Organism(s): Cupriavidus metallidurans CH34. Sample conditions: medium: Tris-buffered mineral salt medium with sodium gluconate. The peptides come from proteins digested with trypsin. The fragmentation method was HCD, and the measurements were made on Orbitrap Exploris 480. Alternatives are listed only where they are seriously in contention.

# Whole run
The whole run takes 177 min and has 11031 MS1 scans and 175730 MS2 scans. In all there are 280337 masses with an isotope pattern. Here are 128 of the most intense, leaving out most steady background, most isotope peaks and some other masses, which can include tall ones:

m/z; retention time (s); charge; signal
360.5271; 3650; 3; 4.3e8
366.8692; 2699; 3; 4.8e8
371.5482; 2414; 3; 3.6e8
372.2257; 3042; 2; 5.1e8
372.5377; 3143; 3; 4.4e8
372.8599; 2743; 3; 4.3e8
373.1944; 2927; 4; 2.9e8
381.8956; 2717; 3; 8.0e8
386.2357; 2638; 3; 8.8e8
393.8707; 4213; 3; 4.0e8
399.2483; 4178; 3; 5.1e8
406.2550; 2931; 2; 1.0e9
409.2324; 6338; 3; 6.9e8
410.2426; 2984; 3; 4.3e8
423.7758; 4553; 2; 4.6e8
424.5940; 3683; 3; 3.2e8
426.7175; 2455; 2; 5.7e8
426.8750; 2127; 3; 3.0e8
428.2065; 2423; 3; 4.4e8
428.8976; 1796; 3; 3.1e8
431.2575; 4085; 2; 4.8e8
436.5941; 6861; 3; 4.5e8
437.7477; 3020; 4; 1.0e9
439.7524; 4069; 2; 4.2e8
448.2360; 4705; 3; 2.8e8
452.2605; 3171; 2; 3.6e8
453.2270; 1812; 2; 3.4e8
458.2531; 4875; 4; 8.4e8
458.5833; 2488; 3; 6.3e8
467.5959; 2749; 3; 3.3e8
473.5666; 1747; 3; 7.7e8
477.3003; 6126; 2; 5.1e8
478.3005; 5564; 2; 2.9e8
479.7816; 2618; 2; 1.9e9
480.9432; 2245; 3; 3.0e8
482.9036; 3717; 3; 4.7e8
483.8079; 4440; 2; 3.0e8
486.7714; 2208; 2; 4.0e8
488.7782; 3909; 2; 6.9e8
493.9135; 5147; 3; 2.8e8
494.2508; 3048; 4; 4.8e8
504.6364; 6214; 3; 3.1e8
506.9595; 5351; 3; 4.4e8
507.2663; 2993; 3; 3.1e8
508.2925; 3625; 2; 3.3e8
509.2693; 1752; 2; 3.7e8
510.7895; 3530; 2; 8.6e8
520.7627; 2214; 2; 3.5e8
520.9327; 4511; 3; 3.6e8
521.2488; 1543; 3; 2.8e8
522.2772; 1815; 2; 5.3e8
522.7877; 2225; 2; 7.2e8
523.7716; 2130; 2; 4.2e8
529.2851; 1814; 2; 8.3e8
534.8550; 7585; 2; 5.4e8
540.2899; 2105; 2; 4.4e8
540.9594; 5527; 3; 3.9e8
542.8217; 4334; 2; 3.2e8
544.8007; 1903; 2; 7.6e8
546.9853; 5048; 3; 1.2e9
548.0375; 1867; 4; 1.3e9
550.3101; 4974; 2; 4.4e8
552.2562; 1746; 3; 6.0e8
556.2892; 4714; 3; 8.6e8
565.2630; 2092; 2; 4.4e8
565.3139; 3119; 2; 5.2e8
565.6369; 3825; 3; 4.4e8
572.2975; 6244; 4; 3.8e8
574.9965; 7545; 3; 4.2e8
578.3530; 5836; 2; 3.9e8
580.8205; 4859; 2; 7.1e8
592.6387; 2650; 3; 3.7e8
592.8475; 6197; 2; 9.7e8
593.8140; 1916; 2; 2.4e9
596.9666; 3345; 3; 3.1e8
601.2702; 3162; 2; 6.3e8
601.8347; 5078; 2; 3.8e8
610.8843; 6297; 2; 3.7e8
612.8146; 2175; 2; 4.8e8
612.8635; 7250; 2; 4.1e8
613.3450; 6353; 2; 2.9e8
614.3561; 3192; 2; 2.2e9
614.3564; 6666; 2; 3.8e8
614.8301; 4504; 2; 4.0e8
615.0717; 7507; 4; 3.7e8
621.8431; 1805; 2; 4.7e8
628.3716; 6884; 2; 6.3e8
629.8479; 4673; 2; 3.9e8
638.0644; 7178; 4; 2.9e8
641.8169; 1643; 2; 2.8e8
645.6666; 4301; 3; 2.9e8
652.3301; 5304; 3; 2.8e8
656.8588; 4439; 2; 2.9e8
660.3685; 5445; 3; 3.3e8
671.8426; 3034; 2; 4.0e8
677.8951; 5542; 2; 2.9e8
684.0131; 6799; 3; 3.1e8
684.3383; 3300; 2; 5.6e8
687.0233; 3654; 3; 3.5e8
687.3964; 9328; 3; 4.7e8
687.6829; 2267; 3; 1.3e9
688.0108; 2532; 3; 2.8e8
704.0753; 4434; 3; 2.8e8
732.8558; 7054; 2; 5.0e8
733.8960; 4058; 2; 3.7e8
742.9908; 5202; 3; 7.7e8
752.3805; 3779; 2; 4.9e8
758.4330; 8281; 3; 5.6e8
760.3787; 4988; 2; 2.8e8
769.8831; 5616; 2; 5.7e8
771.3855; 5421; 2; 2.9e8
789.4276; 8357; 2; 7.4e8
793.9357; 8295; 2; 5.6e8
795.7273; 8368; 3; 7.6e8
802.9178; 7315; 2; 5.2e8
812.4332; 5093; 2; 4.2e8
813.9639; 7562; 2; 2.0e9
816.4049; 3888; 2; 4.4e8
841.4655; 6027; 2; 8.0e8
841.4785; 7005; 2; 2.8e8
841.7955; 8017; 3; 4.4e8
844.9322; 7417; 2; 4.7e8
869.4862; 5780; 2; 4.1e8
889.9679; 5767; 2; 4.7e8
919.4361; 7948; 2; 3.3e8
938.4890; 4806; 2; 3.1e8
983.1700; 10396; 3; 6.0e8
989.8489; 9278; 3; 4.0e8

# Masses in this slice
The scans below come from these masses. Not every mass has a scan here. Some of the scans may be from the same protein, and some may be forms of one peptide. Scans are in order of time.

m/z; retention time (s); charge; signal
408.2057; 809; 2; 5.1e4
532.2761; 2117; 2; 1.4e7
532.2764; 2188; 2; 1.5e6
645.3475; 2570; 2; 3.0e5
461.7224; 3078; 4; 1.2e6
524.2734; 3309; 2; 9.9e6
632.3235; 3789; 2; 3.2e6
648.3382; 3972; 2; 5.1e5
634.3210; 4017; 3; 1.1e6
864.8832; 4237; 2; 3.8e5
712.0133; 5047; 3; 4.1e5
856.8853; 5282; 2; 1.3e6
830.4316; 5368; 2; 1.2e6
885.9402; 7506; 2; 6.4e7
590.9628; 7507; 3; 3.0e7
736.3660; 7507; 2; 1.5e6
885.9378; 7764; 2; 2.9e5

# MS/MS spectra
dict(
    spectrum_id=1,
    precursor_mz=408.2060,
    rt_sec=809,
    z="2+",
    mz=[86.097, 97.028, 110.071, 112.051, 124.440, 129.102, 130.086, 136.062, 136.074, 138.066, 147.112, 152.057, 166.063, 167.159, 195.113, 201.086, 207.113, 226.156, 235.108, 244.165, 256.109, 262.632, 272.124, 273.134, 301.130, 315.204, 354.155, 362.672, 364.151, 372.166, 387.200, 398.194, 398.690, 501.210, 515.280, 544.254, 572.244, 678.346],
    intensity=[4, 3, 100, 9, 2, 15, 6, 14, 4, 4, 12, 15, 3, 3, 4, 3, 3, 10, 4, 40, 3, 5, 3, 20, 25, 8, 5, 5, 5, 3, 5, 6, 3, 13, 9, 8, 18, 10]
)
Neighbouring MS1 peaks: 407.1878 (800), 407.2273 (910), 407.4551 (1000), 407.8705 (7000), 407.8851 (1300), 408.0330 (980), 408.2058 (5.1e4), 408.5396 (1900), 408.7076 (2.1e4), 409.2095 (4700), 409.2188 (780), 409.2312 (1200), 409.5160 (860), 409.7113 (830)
Matches:
* HYAEAPK (firm, 99%)
From: Elongation factor G 1 (fusA1, Q1LI29)
Peak assignments: immonium H = 110.071 | y2 = 244.165 | b2 = 301.130 | a2 = 273.134 | b5 = 572.244 | y1-H2O = 129.102 | b4 = 501.210 | y1 = 147.112 | y2-H2O = 226.156 | y6 = 678.346 | y5 = 515.280 | y3 = 315.204 | a5 = 544.254 | y1-NH3 = 130.086 | internal YAE = 364.151 | b3-H2O = 354.155 | immonium Y = 136.074 | internal YA = 235.108 | internal AE = 201.086 | b3 = 372.166 | internal YA-CO = 207.113 | internal AEA = 272.124

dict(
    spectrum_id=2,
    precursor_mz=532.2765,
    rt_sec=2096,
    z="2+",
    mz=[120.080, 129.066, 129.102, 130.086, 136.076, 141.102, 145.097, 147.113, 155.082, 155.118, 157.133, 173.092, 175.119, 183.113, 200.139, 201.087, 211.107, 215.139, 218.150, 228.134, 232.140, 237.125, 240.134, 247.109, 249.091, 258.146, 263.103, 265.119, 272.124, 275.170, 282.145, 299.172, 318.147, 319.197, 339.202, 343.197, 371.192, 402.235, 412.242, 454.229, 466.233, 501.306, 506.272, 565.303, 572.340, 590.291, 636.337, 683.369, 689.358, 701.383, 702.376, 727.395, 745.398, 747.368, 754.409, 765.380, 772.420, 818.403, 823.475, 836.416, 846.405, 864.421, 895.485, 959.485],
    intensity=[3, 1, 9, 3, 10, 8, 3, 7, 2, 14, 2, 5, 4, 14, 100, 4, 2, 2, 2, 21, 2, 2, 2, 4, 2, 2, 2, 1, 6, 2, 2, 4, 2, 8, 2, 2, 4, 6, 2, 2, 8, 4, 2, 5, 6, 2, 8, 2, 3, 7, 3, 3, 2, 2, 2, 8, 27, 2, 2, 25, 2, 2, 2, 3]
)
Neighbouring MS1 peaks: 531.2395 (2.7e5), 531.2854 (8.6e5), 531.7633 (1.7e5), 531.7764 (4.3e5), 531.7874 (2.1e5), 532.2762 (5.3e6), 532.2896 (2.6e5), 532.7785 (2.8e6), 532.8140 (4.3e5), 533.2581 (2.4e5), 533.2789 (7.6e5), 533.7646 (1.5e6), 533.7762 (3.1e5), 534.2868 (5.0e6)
Matches:
* NIAEAVM[Oxidation]TAK (firm, 99%)
From: Elongation factor G 1 (fusA1, Q1LI29)
Peak assignments: a2 = 200.139 | y8-CH4SO = 772.420 | y8 = 836.416 | b2 = 228.134 | y1-H2O = 129.102 | y7 = 765.380 | y4 = 466.233 | y3 = 319.197 | y6 = 636.337 | y1 = 147.113 | y7-CH4SO = 701.383 | y4-CH4SO = 402.235 | internal AEA = 272.124 | y6-CH4SO = 572.340 | internal TA = 173.092 | y5 = 565.303 | b3 = 299.172 | internal AE = 201.087 | y5-CH4SO = 501.306 | internal AEAV = 371.192 | internal VM[Oxidation] = 247.109 | y1-NH3 = 130.086 | internal TA-CO = 145.097 | b3-NH3 = 282.145 | b2-NH3 = 211.107 | y2 = 218.150 | internal AVM[Oxidation] = 318.147 | y8-H2O = 818.403 | b8 = 846.405 | internal M[Oxidation]T = 249.091 | internal TA-H2O = 155.082 | y7-H2O = 747.368

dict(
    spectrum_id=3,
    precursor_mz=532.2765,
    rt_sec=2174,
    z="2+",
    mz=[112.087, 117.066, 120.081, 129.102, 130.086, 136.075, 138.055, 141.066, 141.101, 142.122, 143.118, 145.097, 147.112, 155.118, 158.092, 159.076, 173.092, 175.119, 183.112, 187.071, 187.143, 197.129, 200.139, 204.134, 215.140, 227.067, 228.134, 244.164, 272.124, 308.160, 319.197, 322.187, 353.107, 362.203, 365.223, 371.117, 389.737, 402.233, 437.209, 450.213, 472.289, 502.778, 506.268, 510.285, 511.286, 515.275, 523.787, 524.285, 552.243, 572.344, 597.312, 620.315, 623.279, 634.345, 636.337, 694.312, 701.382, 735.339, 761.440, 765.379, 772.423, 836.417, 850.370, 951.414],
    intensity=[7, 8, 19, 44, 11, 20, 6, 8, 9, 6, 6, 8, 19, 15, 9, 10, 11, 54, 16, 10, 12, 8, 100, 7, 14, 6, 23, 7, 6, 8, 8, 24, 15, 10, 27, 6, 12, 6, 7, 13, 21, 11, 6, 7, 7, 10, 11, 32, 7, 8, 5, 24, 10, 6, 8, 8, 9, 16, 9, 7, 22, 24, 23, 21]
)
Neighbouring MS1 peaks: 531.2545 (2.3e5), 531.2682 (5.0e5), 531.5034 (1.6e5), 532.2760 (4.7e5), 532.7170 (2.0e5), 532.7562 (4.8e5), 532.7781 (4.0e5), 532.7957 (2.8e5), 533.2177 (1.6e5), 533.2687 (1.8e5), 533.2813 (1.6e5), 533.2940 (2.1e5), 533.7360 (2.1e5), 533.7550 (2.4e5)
Same precursor as scan 2. The peaks in common include that scan's b2, y1, y3, y6, y7 and y8.
Matches:
* NIAEAVM[Oxidation]TAK (firm, 99%)
From: Elongation factor G 1 (fusA1, Q1LI29)
Peak assignments: a2 = 200.139 | y1-H2O = 129.102 | y8 = 836.417 | b2 = 228.134 | y8-CH4SO = 772.423 | y1 = 147.112 | y1-NH3 = 130.086 | y7-CH4SO = 701.382 | y3 = 319.197 | y6 = 636.337 | y7 = 765.379 | y4-CH4SO = 402.233 | internal AEA = 272.124

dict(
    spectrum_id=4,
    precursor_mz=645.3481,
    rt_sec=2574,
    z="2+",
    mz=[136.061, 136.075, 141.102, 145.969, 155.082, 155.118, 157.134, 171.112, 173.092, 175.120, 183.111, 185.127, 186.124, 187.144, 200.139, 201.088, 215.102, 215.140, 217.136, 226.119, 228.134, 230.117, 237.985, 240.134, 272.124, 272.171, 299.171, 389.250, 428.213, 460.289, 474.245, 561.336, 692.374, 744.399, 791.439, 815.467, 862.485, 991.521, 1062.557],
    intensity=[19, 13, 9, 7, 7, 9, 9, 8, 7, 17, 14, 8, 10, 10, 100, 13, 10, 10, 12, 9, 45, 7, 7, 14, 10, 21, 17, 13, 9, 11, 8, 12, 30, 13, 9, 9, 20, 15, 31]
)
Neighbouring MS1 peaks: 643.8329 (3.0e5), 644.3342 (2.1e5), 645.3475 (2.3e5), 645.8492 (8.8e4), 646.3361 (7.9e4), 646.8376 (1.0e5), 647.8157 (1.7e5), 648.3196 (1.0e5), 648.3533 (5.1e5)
Relative to scan 2, the neutral mass is about 226.14 Da heavier. Shared peaks include that scan's b2 and b3. Shifted by that mass: that scan's y4 to 692.374 (y6 here), y5 to 791.439 (y7 here), y6 to 862.485 (y8 here), y7 to 991.521 (y9 here), y8 to 1062.557 (y10 here).
Matches:
* NIAEAVMTAK[Carbamidomethyl]GK (fair, 70%)
* NIAEAVMTAKGK[Carbamidomethyl] (speculative, 5%)
Positional isomers that this scan does not fully resolve.
From: Elongation factor G 1 (fusA1, Q1LI29), if the peptide is right
Peak assignments (first sequence): a2 = 200.139 | b2 = 228.134 | y10 = 1062.557 | y6 = 692.374 | y8 = 862.485 | b3 = 299.171 | y9 = 991.521 | y3 = 389.250 | internal AE = 201.088 | y5 = 561.336 | y4 = 460.289 | internal AEA = 272.124 | y2-H2O = 186.124 | internal IA-CO = 157.134 | b4 = 428.213 | y7 = 791.439 | internal AV = 171.112 | internal IA = 185.127 | internal TA-H2O = 155.082 | internal TA = 173.092

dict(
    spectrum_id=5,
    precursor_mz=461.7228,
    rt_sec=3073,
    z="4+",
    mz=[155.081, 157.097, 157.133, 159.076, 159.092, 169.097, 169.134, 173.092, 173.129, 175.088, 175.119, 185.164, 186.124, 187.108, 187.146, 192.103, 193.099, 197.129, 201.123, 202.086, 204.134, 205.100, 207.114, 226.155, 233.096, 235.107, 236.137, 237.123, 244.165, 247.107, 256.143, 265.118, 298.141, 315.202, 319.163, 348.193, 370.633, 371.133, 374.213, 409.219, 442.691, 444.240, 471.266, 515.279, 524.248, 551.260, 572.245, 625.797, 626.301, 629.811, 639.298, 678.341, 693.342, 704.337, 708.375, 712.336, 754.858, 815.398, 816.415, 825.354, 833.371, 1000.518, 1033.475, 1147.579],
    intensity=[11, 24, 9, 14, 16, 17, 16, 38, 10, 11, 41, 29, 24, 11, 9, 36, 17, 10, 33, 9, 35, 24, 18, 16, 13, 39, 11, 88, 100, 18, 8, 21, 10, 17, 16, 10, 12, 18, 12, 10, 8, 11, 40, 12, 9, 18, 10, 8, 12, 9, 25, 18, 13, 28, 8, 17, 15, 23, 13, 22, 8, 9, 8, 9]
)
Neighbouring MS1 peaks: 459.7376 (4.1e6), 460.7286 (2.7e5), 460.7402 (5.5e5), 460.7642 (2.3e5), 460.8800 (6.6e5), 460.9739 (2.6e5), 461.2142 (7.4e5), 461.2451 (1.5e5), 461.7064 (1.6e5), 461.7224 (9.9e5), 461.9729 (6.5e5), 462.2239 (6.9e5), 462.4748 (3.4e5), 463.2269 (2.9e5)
Relative to scan 1, this peptide measures about 1028.46 Da heavier. Shared peaks include that scan's y2, y3, y5 and y6.
Matches:
* ATYTMEFK[Carbamidomethyl]HYAEAPK (good, 90%)
From: Elongation factor G 1 (fusA1, Q1LI29)
Peak assignments: y2 = 244.165 | b2 = 173.092 | y11²⁺ = 704.337 | y7 = 815.398 | y6 = 678.341 | y3 = 315.202 | y2-H2O = 226.155 | y12²⁺ = 754.858 | y5 = 515.279 | b2-H2O = 155.081 | y4 = 444.240 | y9 = 1147.579 | y8 = 1000.518 | y10-H2O²⁺ = 629.811

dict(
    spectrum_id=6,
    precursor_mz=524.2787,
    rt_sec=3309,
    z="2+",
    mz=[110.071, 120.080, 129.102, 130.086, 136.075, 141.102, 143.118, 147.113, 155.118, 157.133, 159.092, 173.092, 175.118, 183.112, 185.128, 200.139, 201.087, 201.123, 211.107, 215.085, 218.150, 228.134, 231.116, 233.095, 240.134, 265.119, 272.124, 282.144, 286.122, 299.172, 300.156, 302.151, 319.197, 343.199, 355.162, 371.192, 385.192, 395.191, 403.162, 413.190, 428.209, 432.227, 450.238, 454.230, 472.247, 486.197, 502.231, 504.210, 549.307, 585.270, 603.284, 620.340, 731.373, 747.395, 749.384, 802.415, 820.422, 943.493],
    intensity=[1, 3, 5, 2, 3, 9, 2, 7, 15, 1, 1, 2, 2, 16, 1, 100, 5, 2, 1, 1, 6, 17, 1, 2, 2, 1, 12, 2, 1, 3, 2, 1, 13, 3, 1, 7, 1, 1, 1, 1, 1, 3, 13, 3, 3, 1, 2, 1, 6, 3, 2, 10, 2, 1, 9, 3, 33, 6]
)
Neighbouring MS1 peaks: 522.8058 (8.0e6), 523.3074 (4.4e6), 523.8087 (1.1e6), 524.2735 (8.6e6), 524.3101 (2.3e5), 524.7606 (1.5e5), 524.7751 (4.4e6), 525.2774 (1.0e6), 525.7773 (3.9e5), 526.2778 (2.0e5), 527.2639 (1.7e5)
Relative to scan 2, this peptide measures about 16.00 Da lighter. Shared peaks include that scan's b2, b3, y1, y2 and y3. Moved by the same mass: scan 2's y4 to 450.238, y5 to 549.307, y6 to 620.340, y7 to 749.384, y8 to 820.422.
Matches:
* NIAEAVMTAK (firm, 99%)
From: Elongation factor G 1 (fusA1, Q1LI29)
Peak assignments: a2 = 200.139 | y8 = 820.422 | b2 = 228.134 | y3 = 319.197 | y4 = 450.238 | internal AEA = 272.124 | y6 = 620.340 | y7 = 749.384 | y1 = 147.113 | internal AEAV = 371.192 | y5 = 549.307 | y2 = 218.150 | internal AE = 201.087 | y1-H2O = 129.102 | b3 = 299.172 | y8-H2O = 802.415 | y4-H2O = 432.227 | y7-H2O = 731.373 | b3-NH3 = 282.144 | internal EAV = 300.156 | y1-NH3 = 130.086 | internal TA = 173.092 | internal MT = 233.095 | y2-NH3 = 201.123 | b2-NH3 = 211.107 | internal IA = 185.128 | internal MT-H2O = 215.085 | internal VM = 231.116 | internal AVM = 302.151 | internal IA-CO = 157.133 | b4 = 428.209

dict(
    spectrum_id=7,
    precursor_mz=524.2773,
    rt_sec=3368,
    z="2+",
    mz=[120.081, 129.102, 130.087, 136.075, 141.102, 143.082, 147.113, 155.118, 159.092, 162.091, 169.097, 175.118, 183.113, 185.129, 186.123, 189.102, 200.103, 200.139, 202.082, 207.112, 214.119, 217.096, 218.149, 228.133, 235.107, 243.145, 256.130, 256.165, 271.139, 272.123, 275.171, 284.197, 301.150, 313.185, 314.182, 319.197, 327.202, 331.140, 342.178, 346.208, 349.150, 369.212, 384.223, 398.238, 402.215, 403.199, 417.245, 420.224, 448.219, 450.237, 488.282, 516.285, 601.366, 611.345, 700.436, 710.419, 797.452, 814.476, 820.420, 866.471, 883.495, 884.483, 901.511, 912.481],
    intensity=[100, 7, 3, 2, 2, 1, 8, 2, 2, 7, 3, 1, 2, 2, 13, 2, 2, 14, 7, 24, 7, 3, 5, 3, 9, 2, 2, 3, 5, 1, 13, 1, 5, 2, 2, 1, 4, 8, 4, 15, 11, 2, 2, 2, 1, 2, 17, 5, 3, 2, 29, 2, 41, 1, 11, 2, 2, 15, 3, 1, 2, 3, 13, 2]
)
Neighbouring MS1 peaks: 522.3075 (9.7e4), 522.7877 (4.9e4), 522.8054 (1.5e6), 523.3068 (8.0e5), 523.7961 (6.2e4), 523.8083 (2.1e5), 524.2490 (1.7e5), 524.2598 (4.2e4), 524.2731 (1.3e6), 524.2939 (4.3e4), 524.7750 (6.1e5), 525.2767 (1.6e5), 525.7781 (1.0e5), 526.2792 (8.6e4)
Same precursor as scan 6. The peaks in common include that scan's b2, y1, y2, y3, y4 and y8.
Matches:
* NIAEAVMTAK (good, 90%)
From: Elongation factor G 1 (fusA1, Q1LI29)
Peak assignments: a2 = 200.139 | y1 = 147.113 | y1-H2O = 129.102 | y2 = 218.149 | y8 = 820.420 | y1-NH3 = 130.087 | b2 = 228.133 | y4 = 450.237 | y3 = 319.197
Likely also present: FSNVLAAAGAK (2+), giving b2 = 235.107 | y3 = 275.171 | y4 = 346.208 | b3 = 349.150 | y5 = 417.245 | b4 = 448.219 | y6 = 488.282 | y7 = 601.366 | y8 = 700.436 | y9 = 814.476 | y10 = 901.511

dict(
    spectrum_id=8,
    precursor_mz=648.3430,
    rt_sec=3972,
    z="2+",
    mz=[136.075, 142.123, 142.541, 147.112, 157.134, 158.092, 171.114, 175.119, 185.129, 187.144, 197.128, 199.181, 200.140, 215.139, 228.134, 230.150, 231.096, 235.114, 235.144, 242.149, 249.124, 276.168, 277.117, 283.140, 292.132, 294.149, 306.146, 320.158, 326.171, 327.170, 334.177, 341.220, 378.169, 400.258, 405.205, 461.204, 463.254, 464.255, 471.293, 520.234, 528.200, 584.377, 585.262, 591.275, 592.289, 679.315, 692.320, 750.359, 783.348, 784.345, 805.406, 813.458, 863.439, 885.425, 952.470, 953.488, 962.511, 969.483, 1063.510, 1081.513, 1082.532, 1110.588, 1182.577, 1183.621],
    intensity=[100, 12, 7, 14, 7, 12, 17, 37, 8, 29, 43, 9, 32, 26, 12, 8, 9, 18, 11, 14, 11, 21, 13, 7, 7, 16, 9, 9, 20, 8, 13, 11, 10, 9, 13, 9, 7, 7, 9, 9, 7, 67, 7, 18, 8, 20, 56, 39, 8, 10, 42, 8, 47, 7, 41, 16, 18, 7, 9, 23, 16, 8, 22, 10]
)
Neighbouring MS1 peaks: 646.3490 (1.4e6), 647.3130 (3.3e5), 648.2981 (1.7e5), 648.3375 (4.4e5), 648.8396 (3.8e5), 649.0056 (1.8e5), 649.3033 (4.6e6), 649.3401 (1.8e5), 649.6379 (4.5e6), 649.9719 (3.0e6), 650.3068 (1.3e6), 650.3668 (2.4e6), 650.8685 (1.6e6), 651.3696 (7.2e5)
Matches:
* IGYVLASNTAMR (firm, 99%)
From: GCN5-related N-acetyltransferase (Rmet_1772, Q1LMH5)
Peak assignments: immonium Y = 136.075 | y8 = 863.439 | y7 = 750.359 | y1 = 175.119 | y6 = 679.315 | y9 = 962.511 | b2 = 171.114 | b3 = 334.177 | y1-NH3 = 158.092 | y5 = 592.289

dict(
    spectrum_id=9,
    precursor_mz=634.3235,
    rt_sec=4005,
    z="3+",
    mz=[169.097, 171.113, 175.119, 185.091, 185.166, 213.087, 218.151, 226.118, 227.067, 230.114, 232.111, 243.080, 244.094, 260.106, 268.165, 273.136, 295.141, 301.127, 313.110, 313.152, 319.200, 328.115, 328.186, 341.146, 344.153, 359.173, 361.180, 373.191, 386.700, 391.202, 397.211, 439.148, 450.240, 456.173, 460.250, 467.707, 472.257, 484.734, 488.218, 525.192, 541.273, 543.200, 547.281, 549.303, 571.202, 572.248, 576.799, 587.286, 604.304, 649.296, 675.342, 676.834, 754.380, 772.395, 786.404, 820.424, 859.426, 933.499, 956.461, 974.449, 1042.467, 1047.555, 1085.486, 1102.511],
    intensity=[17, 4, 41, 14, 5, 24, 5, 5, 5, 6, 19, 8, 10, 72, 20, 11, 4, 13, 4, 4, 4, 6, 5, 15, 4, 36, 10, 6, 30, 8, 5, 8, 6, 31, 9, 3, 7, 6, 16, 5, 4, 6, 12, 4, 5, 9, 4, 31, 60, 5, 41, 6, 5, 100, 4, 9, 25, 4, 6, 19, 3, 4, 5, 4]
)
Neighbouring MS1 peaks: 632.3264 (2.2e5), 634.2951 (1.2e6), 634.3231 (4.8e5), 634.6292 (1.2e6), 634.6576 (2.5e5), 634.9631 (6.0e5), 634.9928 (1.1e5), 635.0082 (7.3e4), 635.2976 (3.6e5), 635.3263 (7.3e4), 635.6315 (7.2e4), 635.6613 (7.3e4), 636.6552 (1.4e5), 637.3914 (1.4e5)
Matches:
* HYAEAPK[Carbamidomethyl]NIAEAVMTAK (tentative, 40%)
From: Elongation factor G 1 (fusA1, Q1LI29), if the peptide is right
Peak assignments: b2 = 301.127 | a2 = 273.136 | y8 = 820.424 | b5 = 572.248 | b12²⁺ = 676.834 | b8²⁺ = 484.734 | y4 = 450.240 | y2 = 218.151 | y3 = 319.200 | b10²⁺ = 576.799 | y10 = 1047.555 | y9 = 933.499 | y5 = 549.303 | b9²⁺ = 541.273

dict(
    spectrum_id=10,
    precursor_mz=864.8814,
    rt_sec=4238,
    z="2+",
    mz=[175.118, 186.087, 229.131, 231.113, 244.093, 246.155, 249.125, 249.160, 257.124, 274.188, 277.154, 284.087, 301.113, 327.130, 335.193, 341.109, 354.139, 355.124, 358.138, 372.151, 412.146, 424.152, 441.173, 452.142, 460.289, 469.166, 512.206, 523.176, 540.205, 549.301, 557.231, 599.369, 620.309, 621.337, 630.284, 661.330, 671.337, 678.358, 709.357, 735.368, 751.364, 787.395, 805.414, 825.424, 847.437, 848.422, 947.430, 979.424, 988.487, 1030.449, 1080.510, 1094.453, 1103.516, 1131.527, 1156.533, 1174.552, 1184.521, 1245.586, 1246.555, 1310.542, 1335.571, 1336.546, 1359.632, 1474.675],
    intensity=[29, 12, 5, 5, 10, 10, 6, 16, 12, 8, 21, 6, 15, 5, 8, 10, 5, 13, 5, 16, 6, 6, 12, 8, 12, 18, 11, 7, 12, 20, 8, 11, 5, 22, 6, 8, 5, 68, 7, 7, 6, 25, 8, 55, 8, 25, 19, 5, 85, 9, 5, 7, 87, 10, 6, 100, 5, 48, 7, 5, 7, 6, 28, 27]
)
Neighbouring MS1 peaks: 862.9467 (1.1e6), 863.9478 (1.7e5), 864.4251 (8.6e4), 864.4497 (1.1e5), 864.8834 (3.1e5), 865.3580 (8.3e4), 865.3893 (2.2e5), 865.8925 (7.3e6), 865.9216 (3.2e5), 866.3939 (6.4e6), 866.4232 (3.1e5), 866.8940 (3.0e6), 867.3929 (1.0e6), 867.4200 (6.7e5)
Matches:
* LGFTDTM[Oxidation]C[Carbamidomethyl]PDDATLR (good, 90%)
From: GCN5-related N-acetyltransferase (Rmet_1772, Q1LMH5)
Peak assignments: y1 = 175.118 | y7 = 787.395 | y8 = 947.430 | y4 = 460.289 | y9 = 1094.453 | y11 = 1310.542

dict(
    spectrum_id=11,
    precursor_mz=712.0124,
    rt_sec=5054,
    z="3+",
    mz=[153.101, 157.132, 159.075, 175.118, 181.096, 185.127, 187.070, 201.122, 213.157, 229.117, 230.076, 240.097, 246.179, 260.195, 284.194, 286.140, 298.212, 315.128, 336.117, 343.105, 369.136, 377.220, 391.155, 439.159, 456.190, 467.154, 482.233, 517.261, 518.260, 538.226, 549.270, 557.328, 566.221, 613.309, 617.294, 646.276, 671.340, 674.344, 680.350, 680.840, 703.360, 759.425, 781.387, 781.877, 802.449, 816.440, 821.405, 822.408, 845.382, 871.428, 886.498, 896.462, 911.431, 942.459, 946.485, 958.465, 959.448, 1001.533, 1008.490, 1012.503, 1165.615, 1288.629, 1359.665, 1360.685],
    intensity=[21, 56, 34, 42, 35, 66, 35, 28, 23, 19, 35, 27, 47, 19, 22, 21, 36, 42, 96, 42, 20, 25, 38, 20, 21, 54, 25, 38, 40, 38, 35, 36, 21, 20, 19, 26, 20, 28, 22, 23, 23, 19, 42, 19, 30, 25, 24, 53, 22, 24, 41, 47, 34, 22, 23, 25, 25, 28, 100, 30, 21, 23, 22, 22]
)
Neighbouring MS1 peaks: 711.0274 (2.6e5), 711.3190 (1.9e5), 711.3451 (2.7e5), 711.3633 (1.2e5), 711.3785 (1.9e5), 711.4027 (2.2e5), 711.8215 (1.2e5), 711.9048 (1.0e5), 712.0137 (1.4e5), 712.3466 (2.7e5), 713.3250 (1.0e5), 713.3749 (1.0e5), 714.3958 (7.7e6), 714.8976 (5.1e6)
Matches:
* EC[Carbamidomethyl]ALVAMAGTEDKGDLIGGAR (good, 85%)
From: GCN5-related N-acetyltransferase (Rmet_1772, Q1LMH5)
Peak assignments: y17-NH3²⁺ = 822.408 | y1 = 175.118 | y16²⁺ = 781.387 | b3-H2O = 343.105 | y9 = 886.498 | y10 = 1001.533 | y13 = 1288.629 | y14²⁺ = 680.350 | y14 = 1359.665 | b4-H2O = 456.190 | y14-H2O²⁺ = 671.340

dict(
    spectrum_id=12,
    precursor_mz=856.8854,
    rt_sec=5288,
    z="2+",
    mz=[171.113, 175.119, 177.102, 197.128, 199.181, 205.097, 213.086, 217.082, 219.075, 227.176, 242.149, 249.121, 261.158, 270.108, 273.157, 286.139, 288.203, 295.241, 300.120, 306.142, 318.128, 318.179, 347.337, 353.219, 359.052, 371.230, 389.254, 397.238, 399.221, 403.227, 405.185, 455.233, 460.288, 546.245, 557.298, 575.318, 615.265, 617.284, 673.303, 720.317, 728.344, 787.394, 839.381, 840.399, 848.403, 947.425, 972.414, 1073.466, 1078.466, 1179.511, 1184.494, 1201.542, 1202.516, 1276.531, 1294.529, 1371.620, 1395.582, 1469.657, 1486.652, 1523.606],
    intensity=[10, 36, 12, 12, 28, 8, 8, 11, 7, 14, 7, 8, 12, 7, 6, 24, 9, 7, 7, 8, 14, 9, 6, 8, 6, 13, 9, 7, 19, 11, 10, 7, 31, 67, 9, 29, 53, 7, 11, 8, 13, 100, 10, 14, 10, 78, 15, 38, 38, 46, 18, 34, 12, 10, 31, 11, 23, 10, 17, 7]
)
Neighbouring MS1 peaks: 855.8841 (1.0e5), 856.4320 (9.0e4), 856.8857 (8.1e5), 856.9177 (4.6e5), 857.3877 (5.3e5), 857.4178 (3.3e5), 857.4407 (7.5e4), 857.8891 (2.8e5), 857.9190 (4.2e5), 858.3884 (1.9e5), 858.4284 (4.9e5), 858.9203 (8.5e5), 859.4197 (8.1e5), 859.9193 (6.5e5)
Compared with scan 10, this peptide measures about 15.99 Da lighter. Recurring here: scan 10's y1, y4, y7 and y8. Shifted by that mass: scan 10's y9 to 1078.466, y11 to 1294.529.
Matches:
* LGFTDTMC[Carbamidomethyl]PDDATLR (firm, 99%)
From: GCN5-related N-acetyltransferase (Rmet_1772, Q1LMH5)
Peak assignments: y7 = 787.394 | y8 = 947.425 | y10 = 1179.511 | y9 = 1078.466 | y1 = 175.119 | y11 = 1294.529 | y4 = 460.288 | y5 = 575.318 | y12 = 1395.582 | internal TDT = 318.128 | internal GF-CO = 177.102 | internal TD = 217.082 | y11-H2O = 1276.531 | b2 = 171.113 | b3 = 318.179 | y3 = 389.254 | y2 = 288.203 | y5-H2O = 557.298 | internal PD = 213.086 | internal GF = 205.097 | internal FT = 249.121 | b6-H2O = 617.284 | internal TDT-H2O = 300.120

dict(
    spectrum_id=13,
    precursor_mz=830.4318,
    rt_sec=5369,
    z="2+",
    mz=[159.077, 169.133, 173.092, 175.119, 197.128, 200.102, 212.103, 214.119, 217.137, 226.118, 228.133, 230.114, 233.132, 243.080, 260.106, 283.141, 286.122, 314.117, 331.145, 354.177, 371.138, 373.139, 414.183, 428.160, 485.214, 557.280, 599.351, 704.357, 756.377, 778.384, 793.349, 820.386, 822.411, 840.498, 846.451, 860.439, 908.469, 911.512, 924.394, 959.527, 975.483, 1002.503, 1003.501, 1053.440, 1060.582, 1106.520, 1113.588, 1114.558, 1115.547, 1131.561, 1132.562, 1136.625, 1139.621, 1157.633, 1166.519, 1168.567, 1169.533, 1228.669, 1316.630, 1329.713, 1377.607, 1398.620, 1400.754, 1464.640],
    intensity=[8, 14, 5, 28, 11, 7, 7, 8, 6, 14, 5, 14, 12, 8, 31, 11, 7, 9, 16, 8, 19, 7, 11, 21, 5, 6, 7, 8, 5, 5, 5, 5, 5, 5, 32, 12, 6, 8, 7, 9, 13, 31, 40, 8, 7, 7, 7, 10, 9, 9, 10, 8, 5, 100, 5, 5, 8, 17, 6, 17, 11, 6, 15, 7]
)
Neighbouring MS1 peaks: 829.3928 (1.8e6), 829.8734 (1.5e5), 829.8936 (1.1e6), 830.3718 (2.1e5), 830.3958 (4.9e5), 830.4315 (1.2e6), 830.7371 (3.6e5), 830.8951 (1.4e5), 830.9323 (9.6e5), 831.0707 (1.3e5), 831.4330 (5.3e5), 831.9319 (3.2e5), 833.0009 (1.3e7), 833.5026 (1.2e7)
Matches:
* MQATAPTLPTC[Carbamidomethyl]VTLR (firm, 99%)
From: GCN5-related N-acetyltransferase (Rmet_1772, Q1LMH5)
Peak assignments: y10 = 1157.633 | y7 = 846.451 | b2 = 260.106 | y1 = 175.119 | y12 = 1329.713 | y11 = 1228.669 | b3 = 331.145 | y13 = 1400.754 | b4-H2O = 414.183 | y8 = 959.527 | b3-NH3 = 314.117 | b2-NH3 = 243.080 | y9 = 1060.582 | b5-H2O = 485.214 | y10-H2O = 1139.621

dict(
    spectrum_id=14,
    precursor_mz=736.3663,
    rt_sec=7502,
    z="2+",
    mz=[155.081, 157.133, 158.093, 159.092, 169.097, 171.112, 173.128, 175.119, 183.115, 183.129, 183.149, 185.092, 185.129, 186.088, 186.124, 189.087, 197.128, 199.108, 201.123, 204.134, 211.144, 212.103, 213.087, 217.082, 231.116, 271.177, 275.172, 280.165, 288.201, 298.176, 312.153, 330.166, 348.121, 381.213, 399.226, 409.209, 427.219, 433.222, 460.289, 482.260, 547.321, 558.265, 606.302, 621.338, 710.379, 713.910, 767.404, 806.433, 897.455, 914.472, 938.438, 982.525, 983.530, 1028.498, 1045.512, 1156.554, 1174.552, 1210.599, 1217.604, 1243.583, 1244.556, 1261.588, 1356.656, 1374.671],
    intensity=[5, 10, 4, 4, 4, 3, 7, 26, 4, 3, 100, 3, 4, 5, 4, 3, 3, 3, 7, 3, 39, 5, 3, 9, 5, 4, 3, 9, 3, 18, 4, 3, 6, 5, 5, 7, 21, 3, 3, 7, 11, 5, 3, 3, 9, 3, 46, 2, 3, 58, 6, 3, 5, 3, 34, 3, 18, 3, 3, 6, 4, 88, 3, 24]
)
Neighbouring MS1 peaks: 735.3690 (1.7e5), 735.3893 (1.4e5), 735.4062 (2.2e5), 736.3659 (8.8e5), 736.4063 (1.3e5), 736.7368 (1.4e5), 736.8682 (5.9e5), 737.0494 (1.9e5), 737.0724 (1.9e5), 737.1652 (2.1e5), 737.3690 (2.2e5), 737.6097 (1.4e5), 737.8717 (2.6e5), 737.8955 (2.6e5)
Matches:
* PLSEMFGYSTALR (firm, 99%)
From: Elongation factor G 1 (fusA1, Q1LI29)
Peak assignments: a2 = 183.149 | y11 = 1261.588 | y8 = 914.472 | y7 = 767.404 | b2 = 211.144 | y9 = 1045.512 | y1 = 175.119 | y12 = 1374.671 | b4 = 427.219 | b3 = 298.176 | y10 = 1174.552 | y5 = 547.321 | internal AL-CO = 157.133 | b3-H2O = 280.165 | internal SE = 217.082 | y6 = 710.379 | internal LS-CO = 173.128 | internal LS = 201.123 | b4-H2O = 409.209 | internal SEM = 348.121 | y11-H2O = 1243.583 | a4 = 399.226 | internal AL = 185.129 | y2-NH3 = 271.177 | y11-NH3 = 1244.556 | internal LSE-H2O = 312.153 | y1-NH3 = 158.093 | internal ST = 189.087 | internal LSE = 330.166 | y12-H2O = 1356.656 | y4 = 460.289 | y10-H2O = 1156.554 | y2 = 288.201

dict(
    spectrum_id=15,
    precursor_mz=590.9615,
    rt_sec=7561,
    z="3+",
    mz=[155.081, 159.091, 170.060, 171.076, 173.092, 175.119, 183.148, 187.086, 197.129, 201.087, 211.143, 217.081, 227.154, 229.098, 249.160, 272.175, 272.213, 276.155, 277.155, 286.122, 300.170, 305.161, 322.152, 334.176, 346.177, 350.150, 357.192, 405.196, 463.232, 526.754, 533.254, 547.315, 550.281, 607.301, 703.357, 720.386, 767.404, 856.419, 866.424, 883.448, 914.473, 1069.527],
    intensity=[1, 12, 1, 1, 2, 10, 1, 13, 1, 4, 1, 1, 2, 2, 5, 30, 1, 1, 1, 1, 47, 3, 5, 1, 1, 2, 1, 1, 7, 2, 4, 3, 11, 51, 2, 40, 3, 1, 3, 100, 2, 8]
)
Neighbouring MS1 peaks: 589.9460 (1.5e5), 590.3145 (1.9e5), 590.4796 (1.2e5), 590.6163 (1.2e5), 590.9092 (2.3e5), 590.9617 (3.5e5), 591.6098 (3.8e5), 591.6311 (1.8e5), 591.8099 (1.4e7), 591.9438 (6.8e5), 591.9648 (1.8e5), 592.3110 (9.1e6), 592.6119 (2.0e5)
Against scan 14, the neutral mass is about 299.14 Da heavier. The two peak together, so the shorter may have broken off the longer in the ion source. Shared peaks include scan 14's y1, y5, y7 and y8.
Matches:
* AEVPLSEMFGYSTALR (good, 90%)
From: Elongation factor G 1 (fusA1, Q1LI29)
Peak assignments: y1 = 175.119 | b2 = 201.087 | y7 = 767.404 | y5 = 547.315 | a2 = 173.092 | y8 = 914.473
Likely also present: LWYIGPMFR (2+), giving b2 = 300.170 | b3 = 463.232 | y4 = 550.281 | y5 = 607.301 | y6 = 720.386 | y7 = 883.448 | y8 = 1069.527

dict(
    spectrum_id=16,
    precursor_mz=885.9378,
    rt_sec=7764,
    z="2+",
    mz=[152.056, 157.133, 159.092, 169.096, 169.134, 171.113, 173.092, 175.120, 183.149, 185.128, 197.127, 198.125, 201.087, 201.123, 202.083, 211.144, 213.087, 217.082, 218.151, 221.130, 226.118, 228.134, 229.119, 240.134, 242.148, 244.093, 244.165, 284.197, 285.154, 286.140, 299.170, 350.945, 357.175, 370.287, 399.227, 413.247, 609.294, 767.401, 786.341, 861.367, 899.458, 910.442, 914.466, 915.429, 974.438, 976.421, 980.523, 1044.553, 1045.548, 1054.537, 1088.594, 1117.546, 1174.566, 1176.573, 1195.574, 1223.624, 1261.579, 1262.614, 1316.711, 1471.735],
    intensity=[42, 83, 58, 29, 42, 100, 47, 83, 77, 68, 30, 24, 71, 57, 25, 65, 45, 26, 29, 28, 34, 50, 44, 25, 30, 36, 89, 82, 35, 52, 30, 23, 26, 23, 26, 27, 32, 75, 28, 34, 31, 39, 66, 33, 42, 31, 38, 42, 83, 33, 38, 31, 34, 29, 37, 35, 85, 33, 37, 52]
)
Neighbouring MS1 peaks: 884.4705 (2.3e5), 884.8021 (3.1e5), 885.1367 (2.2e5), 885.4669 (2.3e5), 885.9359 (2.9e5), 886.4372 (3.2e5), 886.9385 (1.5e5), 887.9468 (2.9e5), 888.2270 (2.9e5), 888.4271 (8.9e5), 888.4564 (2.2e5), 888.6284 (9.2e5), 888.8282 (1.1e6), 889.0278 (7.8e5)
Same neutral mass as scan 15, in a different charge state, but 3 min later. Recurring here: that scan's b2, y1, y7 and y8.
Matches:
* AEVPLSEMFGYSTALR (good, 90%)
From: Elongation factor G 1 (fusA1, Q1LI29)
Peak assignments: y11 = 1261.579 | y1 = 175.120 | y7 = 767.401 | b2 = 201.087 | y8 = 914.466 | y13 = 1471.735 | a2 = 173.092 | y10 = 1174.566

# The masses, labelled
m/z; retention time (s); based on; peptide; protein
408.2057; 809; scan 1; HYAEAPK; fusA1
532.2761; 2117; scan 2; NIAEAVM[Oxidation]TAK; fusA1
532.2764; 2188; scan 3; NIAEAVM[Oxidation]TAK; fusA1
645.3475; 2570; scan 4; NIAEAVMTAK[Carbamidomethyl]GK (uncertain); fusA1, if the peptide is right
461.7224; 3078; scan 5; ATYTMEFK[Carbamidomethyl]HYAEAPK; fusA1
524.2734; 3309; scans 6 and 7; NIAEAVMTAK; fusA1
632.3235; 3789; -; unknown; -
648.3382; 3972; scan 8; IGYVLASNTAMR; GCN5-related N-acetyltransferase (Q1LMH5)
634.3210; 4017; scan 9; HYAEAPK[Carbamidomethyl]NIAEAVMTAK (only a guess); fusA1, if the peptide is right
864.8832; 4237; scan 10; LGFTDTM[Oxidation]C[Carbamidomethyl]PDDATLR; GCN5-related N-acetyltransferase (Q1LMH5)
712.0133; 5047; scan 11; EC[Carbamidomethyl]ALVAMAGTEDKGDLIGGAR; GCN5-related N-acetyltransferase (Q1LMH5)
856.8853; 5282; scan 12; LGFTDTMC[Carbamidomethyl]PDDATLR; GCN5-related N-acetyltransferase (Q1LMH5)
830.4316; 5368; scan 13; MQATAPTLPTC[Carbamidomethyl]VTLR; GCN5-related N-acetyltransferase (Q1LMH5)
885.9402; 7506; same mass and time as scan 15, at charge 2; AEVPLSEMFGYSTALR; fusA1
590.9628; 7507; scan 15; AEVPLSEMFGYSTALR; fusA1
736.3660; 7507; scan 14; PLSEMFGYSTALR; fusA1
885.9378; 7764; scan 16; AEVPLSEMFGYSTALR; fusA1

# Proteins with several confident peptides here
- Scans 1, 2, 3, 5, 6, 7, 14, 15 and 16: 5 peptides of Elongation factor G 1 (fusA1, Q1LI29). These scans cover residues 654-669 and 676-700 of its 703 residues. Scans 4 and 9 may belong here too.
- Scans 8, 10, 11, 12 and 13: 4 peptides of GCN5-related N-acetyltransferase (Rmet_1772, Q1LMH5). These scans cover residues 8-22, 79-99, 145-156 and 162-176 of its 188 residues.